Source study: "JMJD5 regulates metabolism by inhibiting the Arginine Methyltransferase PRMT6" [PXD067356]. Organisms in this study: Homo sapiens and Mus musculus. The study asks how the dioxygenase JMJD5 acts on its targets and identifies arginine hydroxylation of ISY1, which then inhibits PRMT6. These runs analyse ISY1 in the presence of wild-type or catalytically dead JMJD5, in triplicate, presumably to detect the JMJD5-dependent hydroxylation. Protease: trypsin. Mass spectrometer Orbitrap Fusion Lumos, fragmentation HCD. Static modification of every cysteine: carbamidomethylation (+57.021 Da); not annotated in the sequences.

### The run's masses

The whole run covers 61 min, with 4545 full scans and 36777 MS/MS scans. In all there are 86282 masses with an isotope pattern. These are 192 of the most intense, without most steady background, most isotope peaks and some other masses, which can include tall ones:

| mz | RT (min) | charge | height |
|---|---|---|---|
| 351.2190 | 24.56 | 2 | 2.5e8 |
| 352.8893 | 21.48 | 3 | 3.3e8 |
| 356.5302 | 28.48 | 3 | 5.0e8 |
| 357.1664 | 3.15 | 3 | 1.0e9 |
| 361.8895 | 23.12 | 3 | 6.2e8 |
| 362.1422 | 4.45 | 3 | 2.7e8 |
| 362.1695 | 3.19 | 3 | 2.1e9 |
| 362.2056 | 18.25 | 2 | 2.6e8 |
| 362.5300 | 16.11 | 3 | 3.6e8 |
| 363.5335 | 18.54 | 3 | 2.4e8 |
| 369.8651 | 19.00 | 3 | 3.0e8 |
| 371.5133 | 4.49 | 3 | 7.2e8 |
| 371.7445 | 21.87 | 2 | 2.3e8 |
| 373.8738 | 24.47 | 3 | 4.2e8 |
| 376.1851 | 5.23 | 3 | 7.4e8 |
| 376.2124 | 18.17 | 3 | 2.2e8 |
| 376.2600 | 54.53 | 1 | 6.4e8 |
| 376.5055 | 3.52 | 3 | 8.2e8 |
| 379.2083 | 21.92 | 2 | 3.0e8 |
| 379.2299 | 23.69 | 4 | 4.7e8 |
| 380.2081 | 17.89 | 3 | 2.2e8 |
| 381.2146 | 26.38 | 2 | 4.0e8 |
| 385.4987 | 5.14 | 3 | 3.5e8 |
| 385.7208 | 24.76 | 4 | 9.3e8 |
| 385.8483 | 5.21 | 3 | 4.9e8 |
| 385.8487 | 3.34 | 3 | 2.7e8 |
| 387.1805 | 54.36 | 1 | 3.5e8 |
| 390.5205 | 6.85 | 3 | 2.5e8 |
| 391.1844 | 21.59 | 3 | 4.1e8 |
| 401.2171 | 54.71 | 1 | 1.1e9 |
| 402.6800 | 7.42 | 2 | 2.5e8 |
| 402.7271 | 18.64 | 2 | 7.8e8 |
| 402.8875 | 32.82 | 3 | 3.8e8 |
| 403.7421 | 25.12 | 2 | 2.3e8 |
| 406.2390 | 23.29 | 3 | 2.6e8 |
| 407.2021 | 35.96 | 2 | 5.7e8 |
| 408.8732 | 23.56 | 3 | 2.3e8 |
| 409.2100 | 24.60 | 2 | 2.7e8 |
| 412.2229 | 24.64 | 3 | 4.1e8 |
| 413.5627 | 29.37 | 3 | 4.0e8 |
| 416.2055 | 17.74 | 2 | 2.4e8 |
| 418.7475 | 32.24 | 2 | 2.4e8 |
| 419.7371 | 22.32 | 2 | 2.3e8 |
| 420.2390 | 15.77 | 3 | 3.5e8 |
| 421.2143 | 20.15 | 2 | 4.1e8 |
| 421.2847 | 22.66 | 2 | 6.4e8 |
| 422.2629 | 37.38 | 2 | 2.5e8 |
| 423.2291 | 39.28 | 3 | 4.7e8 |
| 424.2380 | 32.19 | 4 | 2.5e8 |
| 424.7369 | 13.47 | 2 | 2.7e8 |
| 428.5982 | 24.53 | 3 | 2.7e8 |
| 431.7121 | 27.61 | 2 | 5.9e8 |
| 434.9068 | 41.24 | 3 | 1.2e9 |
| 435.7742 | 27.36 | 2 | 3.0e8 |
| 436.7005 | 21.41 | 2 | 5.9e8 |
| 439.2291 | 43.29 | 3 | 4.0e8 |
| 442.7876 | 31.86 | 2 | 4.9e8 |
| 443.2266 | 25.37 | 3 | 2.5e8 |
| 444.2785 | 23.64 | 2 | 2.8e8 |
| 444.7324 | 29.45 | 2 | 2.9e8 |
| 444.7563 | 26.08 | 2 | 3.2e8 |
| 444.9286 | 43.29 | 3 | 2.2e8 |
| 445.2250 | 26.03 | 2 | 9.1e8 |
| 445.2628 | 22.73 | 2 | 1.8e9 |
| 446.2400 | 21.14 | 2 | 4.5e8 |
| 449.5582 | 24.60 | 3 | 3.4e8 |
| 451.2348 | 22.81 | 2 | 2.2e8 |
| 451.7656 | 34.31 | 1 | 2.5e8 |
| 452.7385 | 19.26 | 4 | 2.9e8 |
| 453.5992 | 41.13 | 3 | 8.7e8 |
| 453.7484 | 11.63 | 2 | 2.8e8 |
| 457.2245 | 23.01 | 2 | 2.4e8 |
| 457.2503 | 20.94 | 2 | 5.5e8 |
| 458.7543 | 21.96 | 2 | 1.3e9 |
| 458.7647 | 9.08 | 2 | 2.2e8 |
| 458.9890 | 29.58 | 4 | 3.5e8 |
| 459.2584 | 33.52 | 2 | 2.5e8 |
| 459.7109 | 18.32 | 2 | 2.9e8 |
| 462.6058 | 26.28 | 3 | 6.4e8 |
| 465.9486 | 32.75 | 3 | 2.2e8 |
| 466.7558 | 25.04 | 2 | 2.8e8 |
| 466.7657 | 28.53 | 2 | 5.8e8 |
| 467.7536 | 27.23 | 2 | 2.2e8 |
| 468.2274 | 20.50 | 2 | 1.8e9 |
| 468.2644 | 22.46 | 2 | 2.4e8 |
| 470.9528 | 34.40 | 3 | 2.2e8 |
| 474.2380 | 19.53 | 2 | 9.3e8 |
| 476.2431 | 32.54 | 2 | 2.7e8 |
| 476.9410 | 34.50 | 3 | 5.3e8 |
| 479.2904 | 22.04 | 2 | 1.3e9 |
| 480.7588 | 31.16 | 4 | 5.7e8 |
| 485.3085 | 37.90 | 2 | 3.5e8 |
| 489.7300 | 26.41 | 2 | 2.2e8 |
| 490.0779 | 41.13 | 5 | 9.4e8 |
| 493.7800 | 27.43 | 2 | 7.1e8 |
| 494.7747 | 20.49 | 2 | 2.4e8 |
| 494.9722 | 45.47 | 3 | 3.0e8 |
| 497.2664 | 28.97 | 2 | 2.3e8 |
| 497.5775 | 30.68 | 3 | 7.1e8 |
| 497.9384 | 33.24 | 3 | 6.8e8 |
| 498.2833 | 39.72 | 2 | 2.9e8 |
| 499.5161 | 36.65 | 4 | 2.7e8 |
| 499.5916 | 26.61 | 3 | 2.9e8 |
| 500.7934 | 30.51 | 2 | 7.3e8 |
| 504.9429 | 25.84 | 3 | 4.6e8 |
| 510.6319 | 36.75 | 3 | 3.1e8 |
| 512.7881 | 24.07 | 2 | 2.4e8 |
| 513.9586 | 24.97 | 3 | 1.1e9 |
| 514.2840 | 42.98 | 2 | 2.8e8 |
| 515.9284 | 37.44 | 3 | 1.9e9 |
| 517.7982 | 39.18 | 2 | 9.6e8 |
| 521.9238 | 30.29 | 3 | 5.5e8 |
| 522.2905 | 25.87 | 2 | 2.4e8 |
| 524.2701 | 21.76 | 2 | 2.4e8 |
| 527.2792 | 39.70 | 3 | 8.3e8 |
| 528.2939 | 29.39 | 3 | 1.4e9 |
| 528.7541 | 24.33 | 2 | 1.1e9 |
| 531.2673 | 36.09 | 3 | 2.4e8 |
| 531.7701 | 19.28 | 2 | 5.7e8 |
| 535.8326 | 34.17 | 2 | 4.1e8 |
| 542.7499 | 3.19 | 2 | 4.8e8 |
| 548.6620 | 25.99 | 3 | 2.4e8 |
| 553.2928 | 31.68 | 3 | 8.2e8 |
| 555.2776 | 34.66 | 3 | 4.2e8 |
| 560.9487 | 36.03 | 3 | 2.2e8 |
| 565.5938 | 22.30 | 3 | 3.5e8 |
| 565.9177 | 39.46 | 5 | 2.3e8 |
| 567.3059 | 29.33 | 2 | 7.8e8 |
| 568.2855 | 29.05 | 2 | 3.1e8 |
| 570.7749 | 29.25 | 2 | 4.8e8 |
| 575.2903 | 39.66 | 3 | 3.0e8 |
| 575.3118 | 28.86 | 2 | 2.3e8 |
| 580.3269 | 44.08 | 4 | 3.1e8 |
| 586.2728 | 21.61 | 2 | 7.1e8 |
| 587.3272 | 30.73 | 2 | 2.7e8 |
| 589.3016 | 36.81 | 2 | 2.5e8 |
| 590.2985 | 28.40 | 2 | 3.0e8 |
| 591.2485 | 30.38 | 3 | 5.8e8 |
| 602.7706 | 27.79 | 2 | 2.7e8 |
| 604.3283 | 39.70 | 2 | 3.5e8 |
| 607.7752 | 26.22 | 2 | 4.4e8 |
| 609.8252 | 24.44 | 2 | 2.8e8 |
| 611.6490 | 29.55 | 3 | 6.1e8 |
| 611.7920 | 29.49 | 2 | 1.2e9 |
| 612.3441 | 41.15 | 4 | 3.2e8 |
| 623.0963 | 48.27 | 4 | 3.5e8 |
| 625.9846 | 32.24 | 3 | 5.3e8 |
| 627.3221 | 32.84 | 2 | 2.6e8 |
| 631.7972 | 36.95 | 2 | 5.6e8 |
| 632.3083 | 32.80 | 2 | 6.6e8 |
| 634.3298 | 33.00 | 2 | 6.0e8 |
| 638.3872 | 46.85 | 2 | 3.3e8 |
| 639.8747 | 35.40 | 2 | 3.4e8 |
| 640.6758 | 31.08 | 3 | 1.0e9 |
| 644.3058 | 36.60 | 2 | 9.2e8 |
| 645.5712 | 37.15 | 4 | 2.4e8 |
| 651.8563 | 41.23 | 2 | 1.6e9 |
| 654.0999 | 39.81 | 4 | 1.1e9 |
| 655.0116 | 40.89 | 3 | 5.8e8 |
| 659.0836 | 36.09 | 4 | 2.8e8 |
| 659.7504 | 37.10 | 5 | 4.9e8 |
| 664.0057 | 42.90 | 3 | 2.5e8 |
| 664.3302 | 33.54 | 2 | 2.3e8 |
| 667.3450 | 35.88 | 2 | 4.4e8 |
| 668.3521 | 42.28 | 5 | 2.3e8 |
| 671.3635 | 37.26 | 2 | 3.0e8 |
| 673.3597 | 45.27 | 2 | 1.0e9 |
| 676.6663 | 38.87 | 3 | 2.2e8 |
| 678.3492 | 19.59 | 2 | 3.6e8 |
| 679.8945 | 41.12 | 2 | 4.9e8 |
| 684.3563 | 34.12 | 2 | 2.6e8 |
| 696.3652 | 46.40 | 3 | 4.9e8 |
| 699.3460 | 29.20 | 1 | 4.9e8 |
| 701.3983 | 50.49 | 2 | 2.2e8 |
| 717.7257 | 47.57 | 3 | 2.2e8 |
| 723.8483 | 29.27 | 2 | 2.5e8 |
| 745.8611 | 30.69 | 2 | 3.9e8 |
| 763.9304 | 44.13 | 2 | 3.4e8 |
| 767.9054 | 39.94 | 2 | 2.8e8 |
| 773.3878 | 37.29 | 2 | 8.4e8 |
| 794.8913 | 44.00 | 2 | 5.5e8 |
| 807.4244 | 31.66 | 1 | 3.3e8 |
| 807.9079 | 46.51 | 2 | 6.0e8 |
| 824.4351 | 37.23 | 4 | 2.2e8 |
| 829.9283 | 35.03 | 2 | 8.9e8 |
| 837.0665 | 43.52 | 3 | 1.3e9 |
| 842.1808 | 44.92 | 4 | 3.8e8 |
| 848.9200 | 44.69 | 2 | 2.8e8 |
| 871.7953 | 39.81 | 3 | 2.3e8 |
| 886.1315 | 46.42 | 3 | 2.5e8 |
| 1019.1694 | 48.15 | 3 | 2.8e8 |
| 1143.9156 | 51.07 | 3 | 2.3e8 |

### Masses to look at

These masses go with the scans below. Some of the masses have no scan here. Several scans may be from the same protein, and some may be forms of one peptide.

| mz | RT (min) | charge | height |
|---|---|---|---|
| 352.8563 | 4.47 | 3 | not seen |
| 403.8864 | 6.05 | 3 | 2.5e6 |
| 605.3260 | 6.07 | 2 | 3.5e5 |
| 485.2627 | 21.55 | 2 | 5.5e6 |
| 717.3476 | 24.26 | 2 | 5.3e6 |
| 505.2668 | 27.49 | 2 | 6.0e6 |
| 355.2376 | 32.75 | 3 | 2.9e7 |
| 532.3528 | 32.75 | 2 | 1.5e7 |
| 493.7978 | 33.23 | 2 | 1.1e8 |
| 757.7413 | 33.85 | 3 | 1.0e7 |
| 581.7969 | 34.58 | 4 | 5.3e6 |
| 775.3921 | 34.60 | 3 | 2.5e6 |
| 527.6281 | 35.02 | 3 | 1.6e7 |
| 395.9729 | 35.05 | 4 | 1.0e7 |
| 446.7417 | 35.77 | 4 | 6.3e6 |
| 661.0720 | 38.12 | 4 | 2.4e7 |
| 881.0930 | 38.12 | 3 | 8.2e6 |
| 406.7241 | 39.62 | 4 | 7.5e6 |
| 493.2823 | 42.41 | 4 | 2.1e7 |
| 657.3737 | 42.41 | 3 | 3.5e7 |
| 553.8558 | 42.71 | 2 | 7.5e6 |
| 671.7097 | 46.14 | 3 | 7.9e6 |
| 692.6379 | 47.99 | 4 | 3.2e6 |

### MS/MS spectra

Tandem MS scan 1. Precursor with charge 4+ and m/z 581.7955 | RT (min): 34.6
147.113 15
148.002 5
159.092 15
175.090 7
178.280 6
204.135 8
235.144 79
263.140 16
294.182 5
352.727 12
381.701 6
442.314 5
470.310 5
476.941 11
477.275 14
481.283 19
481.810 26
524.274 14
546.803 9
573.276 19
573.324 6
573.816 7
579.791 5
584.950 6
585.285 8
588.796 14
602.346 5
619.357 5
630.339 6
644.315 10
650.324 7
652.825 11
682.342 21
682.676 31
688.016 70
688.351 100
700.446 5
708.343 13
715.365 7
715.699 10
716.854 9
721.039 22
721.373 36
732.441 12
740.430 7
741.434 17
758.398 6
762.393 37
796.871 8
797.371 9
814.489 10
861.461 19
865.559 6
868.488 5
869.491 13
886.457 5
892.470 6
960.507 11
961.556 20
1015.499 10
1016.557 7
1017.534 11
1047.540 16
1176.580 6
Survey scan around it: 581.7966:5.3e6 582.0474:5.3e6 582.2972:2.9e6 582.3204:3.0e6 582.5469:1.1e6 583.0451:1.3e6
Explained peaks:
147.11: y1
762.39: y6
381.70: y6^2+
861.46: y7
1047.54: y8
524.27: y8^2+
1176.58: y9
588.80: y9^2+
652.83: y10^2+
716.85: y11^2+
796.87: y12^2+
650.32: y15^3+
688.02: y16^3+
721.04: y17^3+
263.14: b2
619.36: b5
732.44: b6
892.47: b7
688.35: y5-NH3
579.79: y9-H2O^2+
644.32: y10-NH3^2+
708.34: y11-NH3^2+
235.14: a2
470.31: internal-LRSI
159.09: W immonium
721.37: y17^3+ isotope
797.37: y12^2+ isotope
What it could be:
- YVLRSICQQEWVGERCLK, probability 99%

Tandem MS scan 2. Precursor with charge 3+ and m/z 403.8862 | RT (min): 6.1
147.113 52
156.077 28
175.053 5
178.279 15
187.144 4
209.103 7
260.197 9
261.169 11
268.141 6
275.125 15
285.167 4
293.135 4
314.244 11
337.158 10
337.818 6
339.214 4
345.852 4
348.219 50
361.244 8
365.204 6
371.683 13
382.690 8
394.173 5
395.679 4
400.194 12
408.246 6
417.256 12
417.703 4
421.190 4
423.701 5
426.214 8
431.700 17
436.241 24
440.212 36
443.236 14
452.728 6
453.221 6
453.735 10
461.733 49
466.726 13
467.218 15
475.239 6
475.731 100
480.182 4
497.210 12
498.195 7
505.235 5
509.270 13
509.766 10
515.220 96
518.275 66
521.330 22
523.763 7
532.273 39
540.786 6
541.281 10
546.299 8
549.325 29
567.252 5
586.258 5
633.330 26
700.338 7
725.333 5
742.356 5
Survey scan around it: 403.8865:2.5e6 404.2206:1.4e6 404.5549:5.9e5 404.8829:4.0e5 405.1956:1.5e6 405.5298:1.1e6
Explained peaks:
147.11: y1
260.20: y2
348.22: y6^2+
285.17: b2
400.19: b3
515.22: b4
586.26: b5
742.36: b6
371.68: b6^2+
440.21: b7^2+
475.73: b8^2+
532.27: b9^2+
268.14: b2-NH3
497.21: b4-H2O
498.20: b4-NH3
725.33: b6-NH3
431.70: b7-NH3^2+
466.73: b8-H2O^2+
467.22: b8-NH3^2+
523.76: b9-NH3^2+
209.10: internal-HA
365.20: internal-ARH
436.24: internal-ARHA
What it could be:
- QRDDARHAIK, probability 99%

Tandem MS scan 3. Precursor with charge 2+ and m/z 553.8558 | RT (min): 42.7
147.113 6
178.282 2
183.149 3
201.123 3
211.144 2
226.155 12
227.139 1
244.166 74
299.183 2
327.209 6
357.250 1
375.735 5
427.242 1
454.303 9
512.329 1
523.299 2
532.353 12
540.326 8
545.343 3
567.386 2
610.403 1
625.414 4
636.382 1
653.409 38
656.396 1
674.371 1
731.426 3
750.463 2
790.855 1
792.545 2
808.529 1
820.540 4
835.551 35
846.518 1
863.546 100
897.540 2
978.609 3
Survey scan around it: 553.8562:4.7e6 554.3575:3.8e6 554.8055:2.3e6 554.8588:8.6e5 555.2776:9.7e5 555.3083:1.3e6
Explained peaks:
147.11: y1
244.17: y2
357.25: y3
454.30: y4
567.39: y5
808.53: y7
299.18: b2
427.24: b3
540.33: b4
653.41: b5
327.21: b5^2+
750.46: b6
375.74: b6^2+
863.55: b7
226.16: y2-H2O
227.14: y2-NH3
523.30: b4-NH3
636.38: b5-NH3
846.52: b7-NH3
512.33: a4
625.41: a5
835.55: a7
545.34: precursor-NH3^2+
183.15: internal-LP-CO
211.14: internal-LP
What it could be:
- (carb)-VRQLLPLPK, probability 80%
- other, probability 20%

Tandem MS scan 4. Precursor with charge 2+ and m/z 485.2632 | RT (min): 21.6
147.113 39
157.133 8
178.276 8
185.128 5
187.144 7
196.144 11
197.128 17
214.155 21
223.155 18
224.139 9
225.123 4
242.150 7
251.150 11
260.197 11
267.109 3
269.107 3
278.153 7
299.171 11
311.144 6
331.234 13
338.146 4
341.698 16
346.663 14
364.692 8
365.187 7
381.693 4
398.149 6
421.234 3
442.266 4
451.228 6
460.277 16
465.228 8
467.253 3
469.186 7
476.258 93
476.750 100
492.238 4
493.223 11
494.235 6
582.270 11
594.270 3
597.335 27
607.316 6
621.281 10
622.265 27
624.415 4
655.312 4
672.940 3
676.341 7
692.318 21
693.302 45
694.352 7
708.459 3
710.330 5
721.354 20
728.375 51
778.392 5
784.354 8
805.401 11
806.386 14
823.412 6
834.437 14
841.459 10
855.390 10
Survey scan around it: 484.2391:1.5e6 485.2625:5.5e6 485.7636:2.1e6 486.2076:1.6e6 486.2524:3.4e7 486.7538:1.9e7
Explained peaks:
147.11: y1
260.20: y2
331.23: y3
460.28: y4
597.34: y5
299.17: y5^2+
728.38: y6
364.69: y6^2+
841.46: y7
421.23: y7^2+
242.15: b2
710.33: b6
823.41: b7
442.27: y4-H2O
224.14: b2-H2O
225.12: b2-NH3
492.24: b4-H2O
493.22: b4-NH3
621.28: b5-H2O
622.27: b5-NH3
311.14: b5-H2O^2+
692.32: b6-H2O
693.30: b6-NH3
346.66: b6-H2O^2+
805.40: b7-H2O
806.39: b7-NH3
214.16: a2
476.26: precursor-H2O^2+
476.75: precursor-NH3^2+
157.13: internal-AL-CO
185.13: internal-AL
267.11: internal-HE
269.11: internal-MH
338.15: internal-HEA
398.15: internal-MHE
451.23: internal-HEAL
469.19: internal-MHEA
What it could be:
- QLMHEALK, probability 99%
Apparently also in the isolation window: HINELSMK, charge 2, m/z 486.25; its peaks: b2 251.15, y2 278.15, y3 365.19, b4 494.24, b5 607.32, b6 694.35, y6 721.35, y7 834.44

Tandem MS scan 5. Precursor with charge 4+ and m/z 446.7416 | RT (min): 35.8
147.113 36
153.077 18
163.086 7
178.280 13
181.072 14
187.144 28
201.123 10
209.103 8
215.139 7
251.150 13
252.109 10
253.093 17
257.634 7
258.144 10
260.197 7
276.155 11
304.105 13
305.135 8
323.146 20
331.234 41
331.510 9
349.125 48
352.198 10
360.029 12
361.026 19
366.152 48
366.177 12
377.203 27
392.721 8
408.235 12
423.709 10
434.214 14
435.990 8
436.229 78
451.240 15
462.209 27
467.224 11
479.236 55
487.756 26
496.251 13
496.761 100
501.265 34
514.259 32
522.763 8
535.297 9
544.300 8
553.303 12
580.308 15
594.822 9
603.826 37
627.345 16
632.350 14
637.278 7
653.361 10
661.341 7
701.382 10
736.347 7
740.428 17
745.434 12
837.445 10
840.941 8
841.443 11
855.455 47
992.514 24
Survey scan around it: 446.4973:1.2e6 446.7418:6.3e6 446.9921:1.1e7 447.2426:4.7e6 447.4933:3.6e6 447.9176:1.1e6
Explained peaks:
147.11: y1
276.16: y2
377.20: y3
514.26: y4
257.63: y4^2+
627.35: y5
740.43: y6
855.46: y7
992.51: y8
496.76: y8^2+
331.51: y8^3+
553.30: y9^2+
603.83: y10^2+
653.36: y11^2+
535.30: y14^3+
181.07: b1
252.11: b2
366.15: b3
479.24: b4
522.76: b9^2+
258.14: y2-H2O
496.25: y4-H2O
837.45: y7-H2O
487.76: y8-H2O^2+
544.30: y9-H2O^2+
594.82: y10-H2O^2+
349.13: b3-NH3
462.21: b4-NH3
661.34: b6-H2O
153.08: a1
451.24: a4
187.14: internal-TL-CO
201.12: internal-VT
215.14: internal-TL
251.15: internal-LH
253.09: internal-HD
352.20: internal-TLH
366.18: internal-LHD
467.22: internal-TLHD
What it could be:
- (carb)-HANIVTLHDIIHTEK, probability 90%

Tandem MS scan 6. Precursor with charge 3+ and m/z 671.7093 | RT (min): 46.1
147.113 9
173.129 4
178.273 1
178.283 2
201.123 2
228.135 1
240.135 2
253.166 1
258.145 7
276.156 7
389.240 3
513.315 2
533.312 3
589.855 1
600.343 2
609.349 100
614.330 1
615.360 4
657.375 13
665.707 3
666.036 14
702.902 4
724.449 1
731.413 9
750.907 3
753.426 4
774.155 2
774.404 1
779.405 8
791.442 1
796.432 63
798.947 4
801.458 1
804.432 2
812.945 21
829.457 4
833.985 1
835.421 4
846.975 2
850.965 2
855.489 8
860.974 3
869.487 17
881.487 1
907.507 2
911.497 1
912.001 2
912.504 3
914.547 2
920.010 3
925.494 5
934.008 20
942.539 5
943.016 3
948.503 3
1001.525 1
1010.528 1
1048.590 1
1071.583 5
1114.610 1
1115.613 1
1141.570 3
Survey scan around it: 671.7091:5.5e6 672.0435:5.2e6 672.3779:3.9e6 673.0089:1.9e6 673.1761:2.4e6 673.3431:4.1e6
Explained peaks:
147.11: y1
276.16: y2
389.24: y3
835.42: y7
948.50: y8
609.35: y10^2+
750.91: y13^2+
850.97: y15^2+
907.51: y16^2+
513.32: b4
796.43: b7
533.31: b9^2+
589.86: b10^2+
702.90: b12^2+
731.41: b13^2+
812.95: b14^2+
869.49: b15^2+
934.01: b16^2+
258.15: y2-H2O
600.34: y10-H2O^2+
779.41: b7-NH3
1048.59: b9-NH3
804.43: b14-NH3^2+
860.97: b15-NH3^2+
925.49: b16-NH3^2+
665.71: precursor-H2O^3+
666.04: precursor-NH3^3+
173.13: internal-LS-CO
201.12: internal-LS
What it could be:
- (carb)-RLSLPADIRLPEGYLEK, probability 70%
- other, probability 30%

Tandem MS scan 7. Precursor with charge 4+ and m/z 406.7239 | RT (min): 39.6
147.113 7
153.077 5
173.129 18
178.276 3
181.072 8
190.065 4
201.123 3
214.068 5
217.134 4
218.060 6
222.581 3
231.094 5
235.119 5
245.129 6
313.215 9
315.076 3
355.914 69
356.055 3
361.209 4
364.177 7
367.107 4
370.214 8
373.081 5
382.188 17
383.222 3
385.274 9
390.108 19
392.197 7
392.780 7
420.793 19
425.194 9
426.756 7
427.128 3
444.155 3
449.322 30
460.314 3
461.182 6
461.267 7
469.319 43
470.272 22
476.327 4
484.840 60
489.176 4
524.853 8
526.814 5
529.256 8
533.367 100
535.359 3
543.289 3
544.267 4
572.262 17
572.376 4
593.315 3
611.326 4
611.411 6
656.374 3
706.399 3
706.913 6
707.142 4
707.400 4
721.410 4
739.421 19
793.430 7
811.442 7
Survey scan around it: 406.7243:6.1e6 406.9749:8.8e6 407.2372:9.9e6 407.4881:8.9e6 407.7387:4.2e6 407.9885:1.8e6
Explained peaks:
147.11: y1
739.42: y6
370.21: y6^2+
426.76: y7^2+
470.27: y8^2+
526.81: y9^2+
181.07: b1
425.19: b3
572.26: b4
721.41: y6-H2O
361.21: y6-H2O^2+
461.27: y8-H2O^2+
153.08: a1
544.27: a4
What it could be:
- (carb)-HPFFLSLGERIHK, probability 45%
- other, probability 55%

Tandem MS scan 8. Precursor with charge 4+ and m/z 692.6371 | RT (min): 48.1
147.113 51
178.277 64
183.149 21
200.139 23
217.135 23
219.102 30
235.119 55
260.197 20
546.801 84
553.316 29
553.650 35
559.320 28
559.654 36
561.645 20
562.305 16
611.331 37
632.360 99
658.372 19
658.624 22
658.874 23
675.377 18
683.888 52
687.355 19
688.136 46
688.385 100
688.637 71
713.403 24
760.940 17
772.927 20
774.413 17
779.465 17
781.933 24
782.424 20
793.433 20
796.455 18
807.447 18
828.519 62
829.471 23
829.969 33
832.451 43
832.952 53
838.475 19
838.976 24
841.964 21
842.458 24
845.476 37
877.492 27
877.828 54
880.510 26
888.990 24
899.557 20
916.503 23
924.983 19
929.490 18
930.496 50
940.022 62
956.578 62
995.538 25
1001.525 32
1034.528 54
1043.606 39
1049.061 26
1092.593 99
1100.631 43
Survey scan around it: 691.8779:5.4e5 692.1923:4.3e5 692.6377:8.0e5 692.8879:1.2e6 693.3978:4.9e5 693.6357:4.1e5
Explained peaks:
147.11: y1
260.20: y2
779.47: y7
880.51: y8
995.54: y9
1092.59: y10
546.80: y10^2+
877.49: y23^3+
658.37: y23^4+
235.12: b2
842.46: b7
781.93: b13^2+
838.48: b14^2+
559.32: b14^3+
658.87: y12-NH3^2+
772.93: b13-H2O^2+
829.47: b14-H2O^2+
829.97: b14-NH3^2+
688.14: precursor-H2O^4+
688.39: precursor-NH3^4+
559.65: b14^3+ isotope
658.62: y23^4+ isotope
688.64: precursor-NH3^4+ isotope
838.98: b14^2+ isotope
877.83: y23^3+ isotope
What it could be:
- HPFFLSLGERIHKLPDTTSIFALK, probability 90%

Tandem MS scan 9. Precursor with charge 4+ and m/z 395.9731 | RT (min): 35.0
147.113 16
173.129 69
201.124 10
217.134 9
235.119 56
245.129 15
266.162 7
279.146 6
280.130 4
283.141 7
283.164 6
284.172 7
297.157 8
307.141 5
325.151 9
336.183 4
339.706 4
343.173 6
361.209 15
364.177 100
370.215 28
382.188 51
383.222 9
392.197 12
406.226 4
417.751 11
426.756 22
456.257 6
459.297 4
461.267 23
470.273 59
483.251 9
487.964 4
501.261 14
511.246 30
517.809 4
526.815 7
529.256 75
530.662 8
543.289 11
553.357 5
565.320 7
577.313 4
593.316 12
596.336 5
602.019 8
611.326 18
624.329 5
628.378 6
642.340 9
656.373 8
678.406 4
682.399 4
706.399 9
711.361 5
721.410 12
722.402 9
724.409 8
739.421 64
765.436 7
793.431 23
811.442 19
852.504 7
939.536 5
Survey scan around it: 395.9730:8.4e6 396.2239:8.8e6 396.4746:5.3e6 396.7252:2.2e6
Explained peaks:
147.11: y1
284.17: y2
553.36: y4
682.40: y5
739.42: y6
370.22: y6^2+
852.50: y7
426.76: y7^2+
939.54: y8
470.27: y8^2+
526.82: y9^2+
235.12: b2
382.19: b3
529.26: b4
642.34: b5
266.16: y2-H2O
721.41: y6-H2O
361.21: y6-H2O^2+
417.75: y7-H2O^2+
461.27: y8-H2O^2+
517.81: y9-H2O^2+
364.18: b3-H2O
511.25: b4-H2O
624.33: b5-H2O
711.36: b6-H2O
501.26: a4
173.13: internal-LS-CO
201.12: internal-LS
217.13: internal-PF-CO
245.13: internal-PF
343.17: internal-GER
392.20: internal-PFF
456.26: internal-LGER
What it could be:
- HPFFLSLGERIHK, probability 99%

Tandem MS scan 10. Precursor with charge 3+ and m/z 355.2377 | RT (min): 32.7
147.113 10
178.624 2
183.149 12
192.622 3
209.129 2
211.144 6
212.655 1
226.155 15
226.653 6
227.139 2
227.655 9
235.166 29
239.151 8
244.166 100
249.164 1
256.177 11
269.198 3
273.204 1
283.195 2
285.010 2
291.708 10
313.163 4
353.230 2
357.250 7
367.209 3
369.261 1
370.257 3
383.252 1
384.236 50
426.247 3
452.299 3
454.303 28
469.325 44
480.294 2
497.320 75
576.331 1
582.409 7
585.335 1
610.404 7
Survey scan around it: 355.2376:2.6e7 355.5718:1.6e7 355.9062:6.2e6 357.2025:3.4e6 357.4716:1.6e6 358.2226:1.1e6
Explained peaks:
147.11: y1
244.17: y2
357.25: y3
454.30: y4
227.66: y4^2+
256.18: b2
384.24: b3
192.62: b3^2+
497.32: b4
249.16: b4^2+
610.40: b5
226.16: y2-H2O
227.14: y2-NH3
239.15: b2-NH3
367.21: b3-NH3
480.29: b4-NH3
469.33: a4
582.41: a5
183.15: internal-LP-CO
211.14: internal-LP
What it could be:
- VRQLLPLPK, probability 99%

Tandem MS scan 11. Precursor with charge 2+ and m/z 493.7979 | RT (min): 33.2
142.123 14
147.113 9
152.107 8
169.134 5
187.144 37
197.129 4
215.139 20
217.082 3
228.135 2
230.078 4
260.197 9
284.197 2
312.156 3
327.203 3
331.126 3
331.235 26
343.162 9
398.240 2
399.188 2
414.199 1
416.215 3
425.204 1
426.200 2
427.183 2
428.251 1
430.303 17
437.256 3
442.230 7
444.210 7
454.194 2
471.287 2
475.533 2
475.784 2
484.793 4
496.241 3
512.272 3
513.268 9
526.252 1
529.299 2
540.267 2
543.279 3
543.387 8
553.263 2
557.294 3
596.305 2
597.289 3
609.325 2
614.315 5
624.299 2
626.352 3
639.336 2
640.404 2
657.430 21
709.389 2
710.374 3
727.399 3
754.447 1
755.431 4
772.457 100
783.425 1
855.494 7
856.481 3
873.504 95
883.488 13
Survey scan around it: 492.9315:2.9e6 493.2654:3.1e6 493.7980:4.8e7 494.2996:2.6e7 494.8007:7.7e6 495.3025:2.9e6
Explained peaks:
147.11: y1
260.20: y2
331.24: y3
430.30: y4
543.39: y5
657.43: y6
772.46: y7
873.50: y8
437.26: y8^2+
215.14: b2
444.21: b4
557.29: b5
727.40: b7
640.40: y6-NH3
754.45: y7-H2O
755.43: y7-NH3
855.49: y8-H2O
856.48: y8-NH3
428.25: y8-H2O^2+
197.13: b2-H2O
312.16: b3-H2O
426.20: b4-H2O
427.18: b4-NH3
540.27: b5-NH3
639.34: b6-NH3
709.39: b7-H2O
710.37: b7-NH3
187.14: a2
416.22: a4
529.30: a5
484.79: precursor-H2O^2+
217.08: internal-TD
228.14: internal-NL
230.08: internal-DN
284.20: internal-LVA
327.20: internal-NLV
331.13: internal-TDN
343.16: internal-DNL
398.24: internal-NLVA
442.23: internal-DNLV
What it could be:
- LTDNLVALK, probability 99%

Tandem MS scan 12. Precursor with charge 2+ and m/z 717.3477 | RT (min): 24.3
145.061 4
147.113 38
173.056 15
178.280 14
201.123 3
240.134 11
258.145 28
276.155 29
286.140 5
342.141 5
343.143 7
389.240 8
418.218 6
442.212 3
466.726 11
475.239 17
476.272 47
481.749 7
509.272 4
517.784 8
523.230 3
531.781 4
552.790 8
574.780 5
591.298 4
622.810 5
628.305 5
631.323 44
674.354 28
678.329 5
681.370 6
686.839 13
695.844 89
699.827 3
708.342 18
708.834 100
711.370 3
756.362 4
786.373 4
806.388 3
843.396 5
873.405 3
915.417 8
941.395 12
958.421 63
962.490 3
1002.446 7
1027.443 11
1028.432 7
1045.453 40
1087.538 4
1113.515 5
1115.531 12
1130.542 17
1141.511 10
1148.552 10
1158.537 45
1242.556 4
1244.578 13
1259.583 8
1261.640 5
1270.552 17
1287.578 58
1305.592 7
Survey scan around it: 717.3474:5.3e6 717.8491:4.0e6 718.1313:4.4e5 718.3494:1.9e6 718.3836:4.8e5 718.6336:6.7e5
Explained peaks:
147.11: y1
276.16: y2
389.24: y3
476.27: y4
591.30: y5
678.33: y6
806.39: y7
962.49: y8
481.75: y8^2+
1148.55: y10
574.78: y10^2+
1261.64: y11
631.32: y11^2+
173.06: b1
286.14: b2
628.31: b5
756.36: b6
843.40: b7
958.42: b8
1045.45: b9
523.23: b9^2+
1158.54: b10
1287.58: b11
1130.54: y10-H2O
622.81: y11-NH3^2+
941.40: b8-NH3
1027.44: b9-H2O
1028.43: b9-NH3
1141.51: b10-NH3
1270.55: b11-NH3
145.06: a1
258.15: a2
1259.58: a11
708.34: precursor-H2O^2+
708.83: precursor-NH3^2+
201.12: internal-SL
What it could be:
- (carb)-ELGERQSDSLEK, probability 90%

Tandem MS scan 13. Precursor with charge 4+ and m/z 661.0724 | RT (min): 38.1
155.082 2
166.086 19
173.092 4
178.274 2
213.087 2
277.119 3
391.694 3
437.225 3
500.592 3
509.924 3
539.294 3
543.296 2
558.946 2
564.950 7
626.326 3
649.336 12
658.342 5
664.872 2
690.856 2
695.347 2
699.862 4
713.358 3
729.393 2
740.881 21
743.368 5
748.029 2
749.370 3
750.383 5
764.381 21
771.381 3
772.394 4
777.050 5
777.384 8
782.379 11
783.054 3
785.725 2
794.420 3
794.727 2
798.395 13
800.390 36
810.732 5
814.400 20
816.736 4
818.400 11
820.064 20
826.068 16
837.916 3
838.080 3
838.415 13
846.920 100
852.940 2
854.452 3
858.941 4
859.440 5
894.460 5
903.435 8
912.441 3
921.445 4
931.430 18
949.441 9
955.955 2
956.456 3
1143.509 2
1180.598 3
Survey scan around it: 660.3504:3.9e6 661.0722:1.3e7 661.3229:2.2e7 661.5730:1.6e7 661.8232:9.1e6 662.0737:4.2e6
Explained peaks:
166.09: y1
1180.60: y10
740.88: y13^2+
798.40: y14^2+
846.92: y15^2+
564.95: y15^3+
912.44: y16^2+
955.96: y17^2+
814.40: y22^3+
838.08: y23^3+
818.40: b8
949.44: b9
749.37: b21^3+
783.05: b22^3+
826.07: b23^3+
277.12: y2-H2O
837.92: y15-H2O^2+
838.42: y15-NH3^2+
903.44: y16-H2O^2+
539.29: b5-H2O
626.33: b6-H2O
713.36: b7-H2O
800.39: b8-H2O
931.43: b9-H2O
1143.51: b11-H2O
173.09: a2
921.45: a9
213.09: internal-PD
956.46: y17^2+ isotope
What it could be:
- EASLRSSSMPDSGRPAFRVVDTEF, probability 90%

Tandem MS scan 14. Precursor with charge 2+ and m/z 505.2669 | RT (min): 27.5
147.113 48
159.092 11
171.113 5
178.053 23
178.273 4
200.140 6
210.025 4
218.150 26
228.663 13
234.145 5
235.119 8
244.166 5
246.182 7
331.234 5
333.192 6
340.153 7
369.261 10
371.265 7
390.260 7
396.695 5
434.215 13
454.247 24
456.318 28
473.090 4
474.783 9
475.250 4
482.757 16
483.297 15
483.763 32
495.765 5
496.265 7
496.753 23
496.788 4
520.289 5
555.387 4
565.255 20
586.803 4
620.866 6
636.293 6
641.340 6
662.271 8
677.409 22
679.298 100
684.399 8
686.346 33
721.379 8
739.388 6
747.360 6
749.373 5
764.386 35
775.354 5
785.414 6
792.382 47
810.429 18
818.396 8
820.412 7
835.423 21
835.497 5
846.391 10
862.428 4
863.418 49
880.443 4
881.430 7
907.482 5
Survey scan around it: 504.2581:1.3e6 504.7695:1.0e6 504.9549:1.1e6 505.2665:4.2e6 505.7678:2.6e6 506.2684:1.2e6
Explained peaks:
147.11: y1
218.15: y2
331.23: y3
739.39: y6
434.22: b3
565.26: b4
679.30: b5
340.15: b5^2+
792.38: b6
396.70: b6^2+
863.42: b7
200.14: y2-H2O
662.27: b5-NH3
775.35: b6-NH3
846.39: b7-NH3
764.39: a6
835.42: a7
496.27: precursor-H2O^2+
496.75: precursor-NH3^2+
What it could be:
- (carb)-RAYMNLAK, probability 85%
- other, probability 15%

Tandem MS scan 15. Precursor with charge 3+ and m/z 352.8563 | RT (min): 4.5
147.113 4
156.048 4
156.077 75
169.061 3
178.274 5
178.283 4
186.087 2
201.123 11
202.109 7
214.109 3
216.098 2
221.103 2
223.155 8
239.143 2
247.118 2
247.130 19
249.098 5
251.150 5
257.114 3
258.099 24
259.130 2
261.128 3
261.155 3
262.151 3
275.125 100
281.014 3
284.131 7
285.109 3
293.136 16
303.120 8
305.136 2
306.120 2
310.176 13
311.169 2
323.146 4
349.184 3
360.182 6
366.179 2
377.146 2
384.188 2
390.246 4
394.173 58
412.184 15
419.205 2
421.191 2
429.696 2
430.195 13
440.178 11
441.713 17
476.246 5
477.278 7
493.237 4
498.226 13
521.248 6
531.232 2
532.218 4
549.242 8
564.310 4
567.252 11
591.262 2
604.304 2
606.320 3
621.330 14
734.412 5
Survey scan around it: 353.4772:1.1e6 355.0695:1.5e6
Explained peaks:
147.11: y1
390.25: y3
477.28: y4
239.14: y4^2+
564.31: y5
621.33: y6
311.17: y6^2+
734.41: y7
186.09: b2
323.15: b3
247.13: b5^2+
604.30: y6-NH3
169.06: b2-NH3
305.14: b3-H2O
306.12: b3-NH3
419.21: b4-NH3
What it could be:
- GQHLGSSSRK, probability 90%

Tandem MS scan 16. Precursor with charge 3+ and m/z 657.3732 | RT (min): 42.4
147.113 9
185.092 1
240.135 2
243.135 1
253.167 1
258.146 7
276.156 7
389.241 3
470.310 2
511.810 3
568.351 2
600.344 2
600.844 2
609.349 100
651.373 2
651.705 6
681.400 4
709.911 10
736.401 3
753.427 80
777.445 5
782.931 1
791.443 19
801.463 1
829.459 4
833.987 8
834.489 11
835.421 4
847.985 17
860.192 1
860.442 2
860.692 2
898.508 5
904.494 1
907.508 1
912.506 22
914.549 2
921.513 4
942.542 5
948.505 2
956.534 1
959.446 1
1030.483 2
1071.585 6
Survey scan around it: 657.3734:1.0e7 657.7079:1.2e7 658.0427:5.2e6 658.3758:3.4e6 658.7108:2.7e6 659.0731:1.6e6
Explained peaks:
147.11: y1
276.16: y2
389.24: y3
835.42: y7
948.51: y8
609.35: y10^2+
907.51: y16^2+
470.31: b4
753.43: b7
511.81: b9^2+
568.35: b10^2+
681.40: b12^2+
709.91: b13^2+
791.44: b14^2+
847.99: b15^2+
912.51: b16^2+
258.15: y2-H2O
600.34: y10-H2O^2+
898.51: y16-H2O^2+
253.17: b2-NH3
736.40: b7-NH3
782.93: b14-NH3^2+
651.37: precursor-H2O^3+
651.71: precursor-NH3^3+
243.14: internal-LE
600.84: y10-H2O^2+ isotope
What it could be:
- RLSLPADIRLPEGYLEK, probability 99%

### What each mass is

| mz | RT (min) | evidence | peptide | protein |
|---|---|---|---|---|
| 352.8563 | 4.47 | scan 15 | GQHLGSSSRK | MED12 |
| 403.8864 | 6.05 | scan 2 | QRDDARHAIK | MED12 |
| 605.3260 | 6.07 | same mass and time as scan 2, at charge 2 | QRDDARHAIK | MED12 |
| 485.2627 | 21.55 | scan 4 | QLMHEALK | MED12 |
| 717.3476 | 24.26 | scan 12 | (carb)-ELGERQSDSLEK | MED12 |
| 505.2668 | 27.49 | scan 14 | (carb)-RAYMNLAK | MED12 |
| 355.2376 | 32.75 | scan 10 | VRQLLPLPK | MED12 (or a close relative) |
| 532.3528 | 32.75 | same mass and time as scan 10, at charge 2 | VRQLLPLPK | MED12 (or a close relative) |
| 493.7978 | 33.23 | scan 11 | LTDNLVALK | CDK16 |
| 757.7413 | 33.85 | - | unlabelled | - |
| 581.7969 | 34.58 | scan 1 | YVLRSICQQEWVGERCLK | MED12 |
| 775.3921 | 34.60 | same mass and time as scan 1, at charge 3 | YVLRSICQQEWVGERCLK | MED12 |
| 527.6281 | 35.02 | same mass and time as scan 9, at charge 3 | HPFFLSLGERIHK | CDK16 |
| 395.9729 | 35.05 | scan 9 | HPFFLSLGERIHK | CDK16 |
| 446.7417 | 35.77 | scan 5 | (carb)-HANIVTLHDIIHTEK | CDK16 |
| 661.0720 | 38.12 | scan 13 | EASLRSSSMPDSGRPAFRVVDTEF | CDK16 |
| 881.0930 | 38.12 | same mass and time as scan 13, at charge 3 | EASLRSSSMPDSGRPAFRVVDTEF | CDK16 |
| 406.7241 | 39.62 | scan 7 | (carb)-HPFFLSLGERIHK (only a guess) | CDK16, if the peptide is right |
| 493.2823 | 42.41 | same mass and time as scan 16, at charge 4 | RLSLPADIRLPEGYLEK | CDK16 |
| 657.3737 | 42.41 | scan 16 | RLSLPADIRLPEGYLEK | CDK16 |
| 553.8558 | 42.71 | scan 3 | (carb)-VRQLLPLPK (uncertain) | MED12 (or a close relative), if the peptide is right |
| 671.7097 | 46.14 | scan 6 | (carb)-RLSLPADIRLPEGYLEK (uncertain) | CDK16, if the peptide is right |
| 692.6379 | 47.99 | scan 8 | HPFFLSLGERIHKLPDTTSIFALK | CDK16 |

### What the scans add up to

- Scans 1, 2, 4, 10, 12, 14 and 15: 7 peptides of Mediator of RNA polymerase II transcription subunit 12 (MED12, Q93074). These scans cover residues 763-772, 1281-1298, 1454-1463, 1527-1534, 1611-1618 and 1623-1643 of its 2177 residues. 1 of the peptides could also come from a close relative. Scan 3 may belong here too.
- Scans 5, 8, 9, 11, 13 and 16: 6 peptides of Cyclin-dependent kinase 16 (CDK16, Q00536). These scans cover residues 117-133, 186-194, 220-234, 443-466 and 473-496 of its 496 residues. Scans 6 and 7 may belong here too.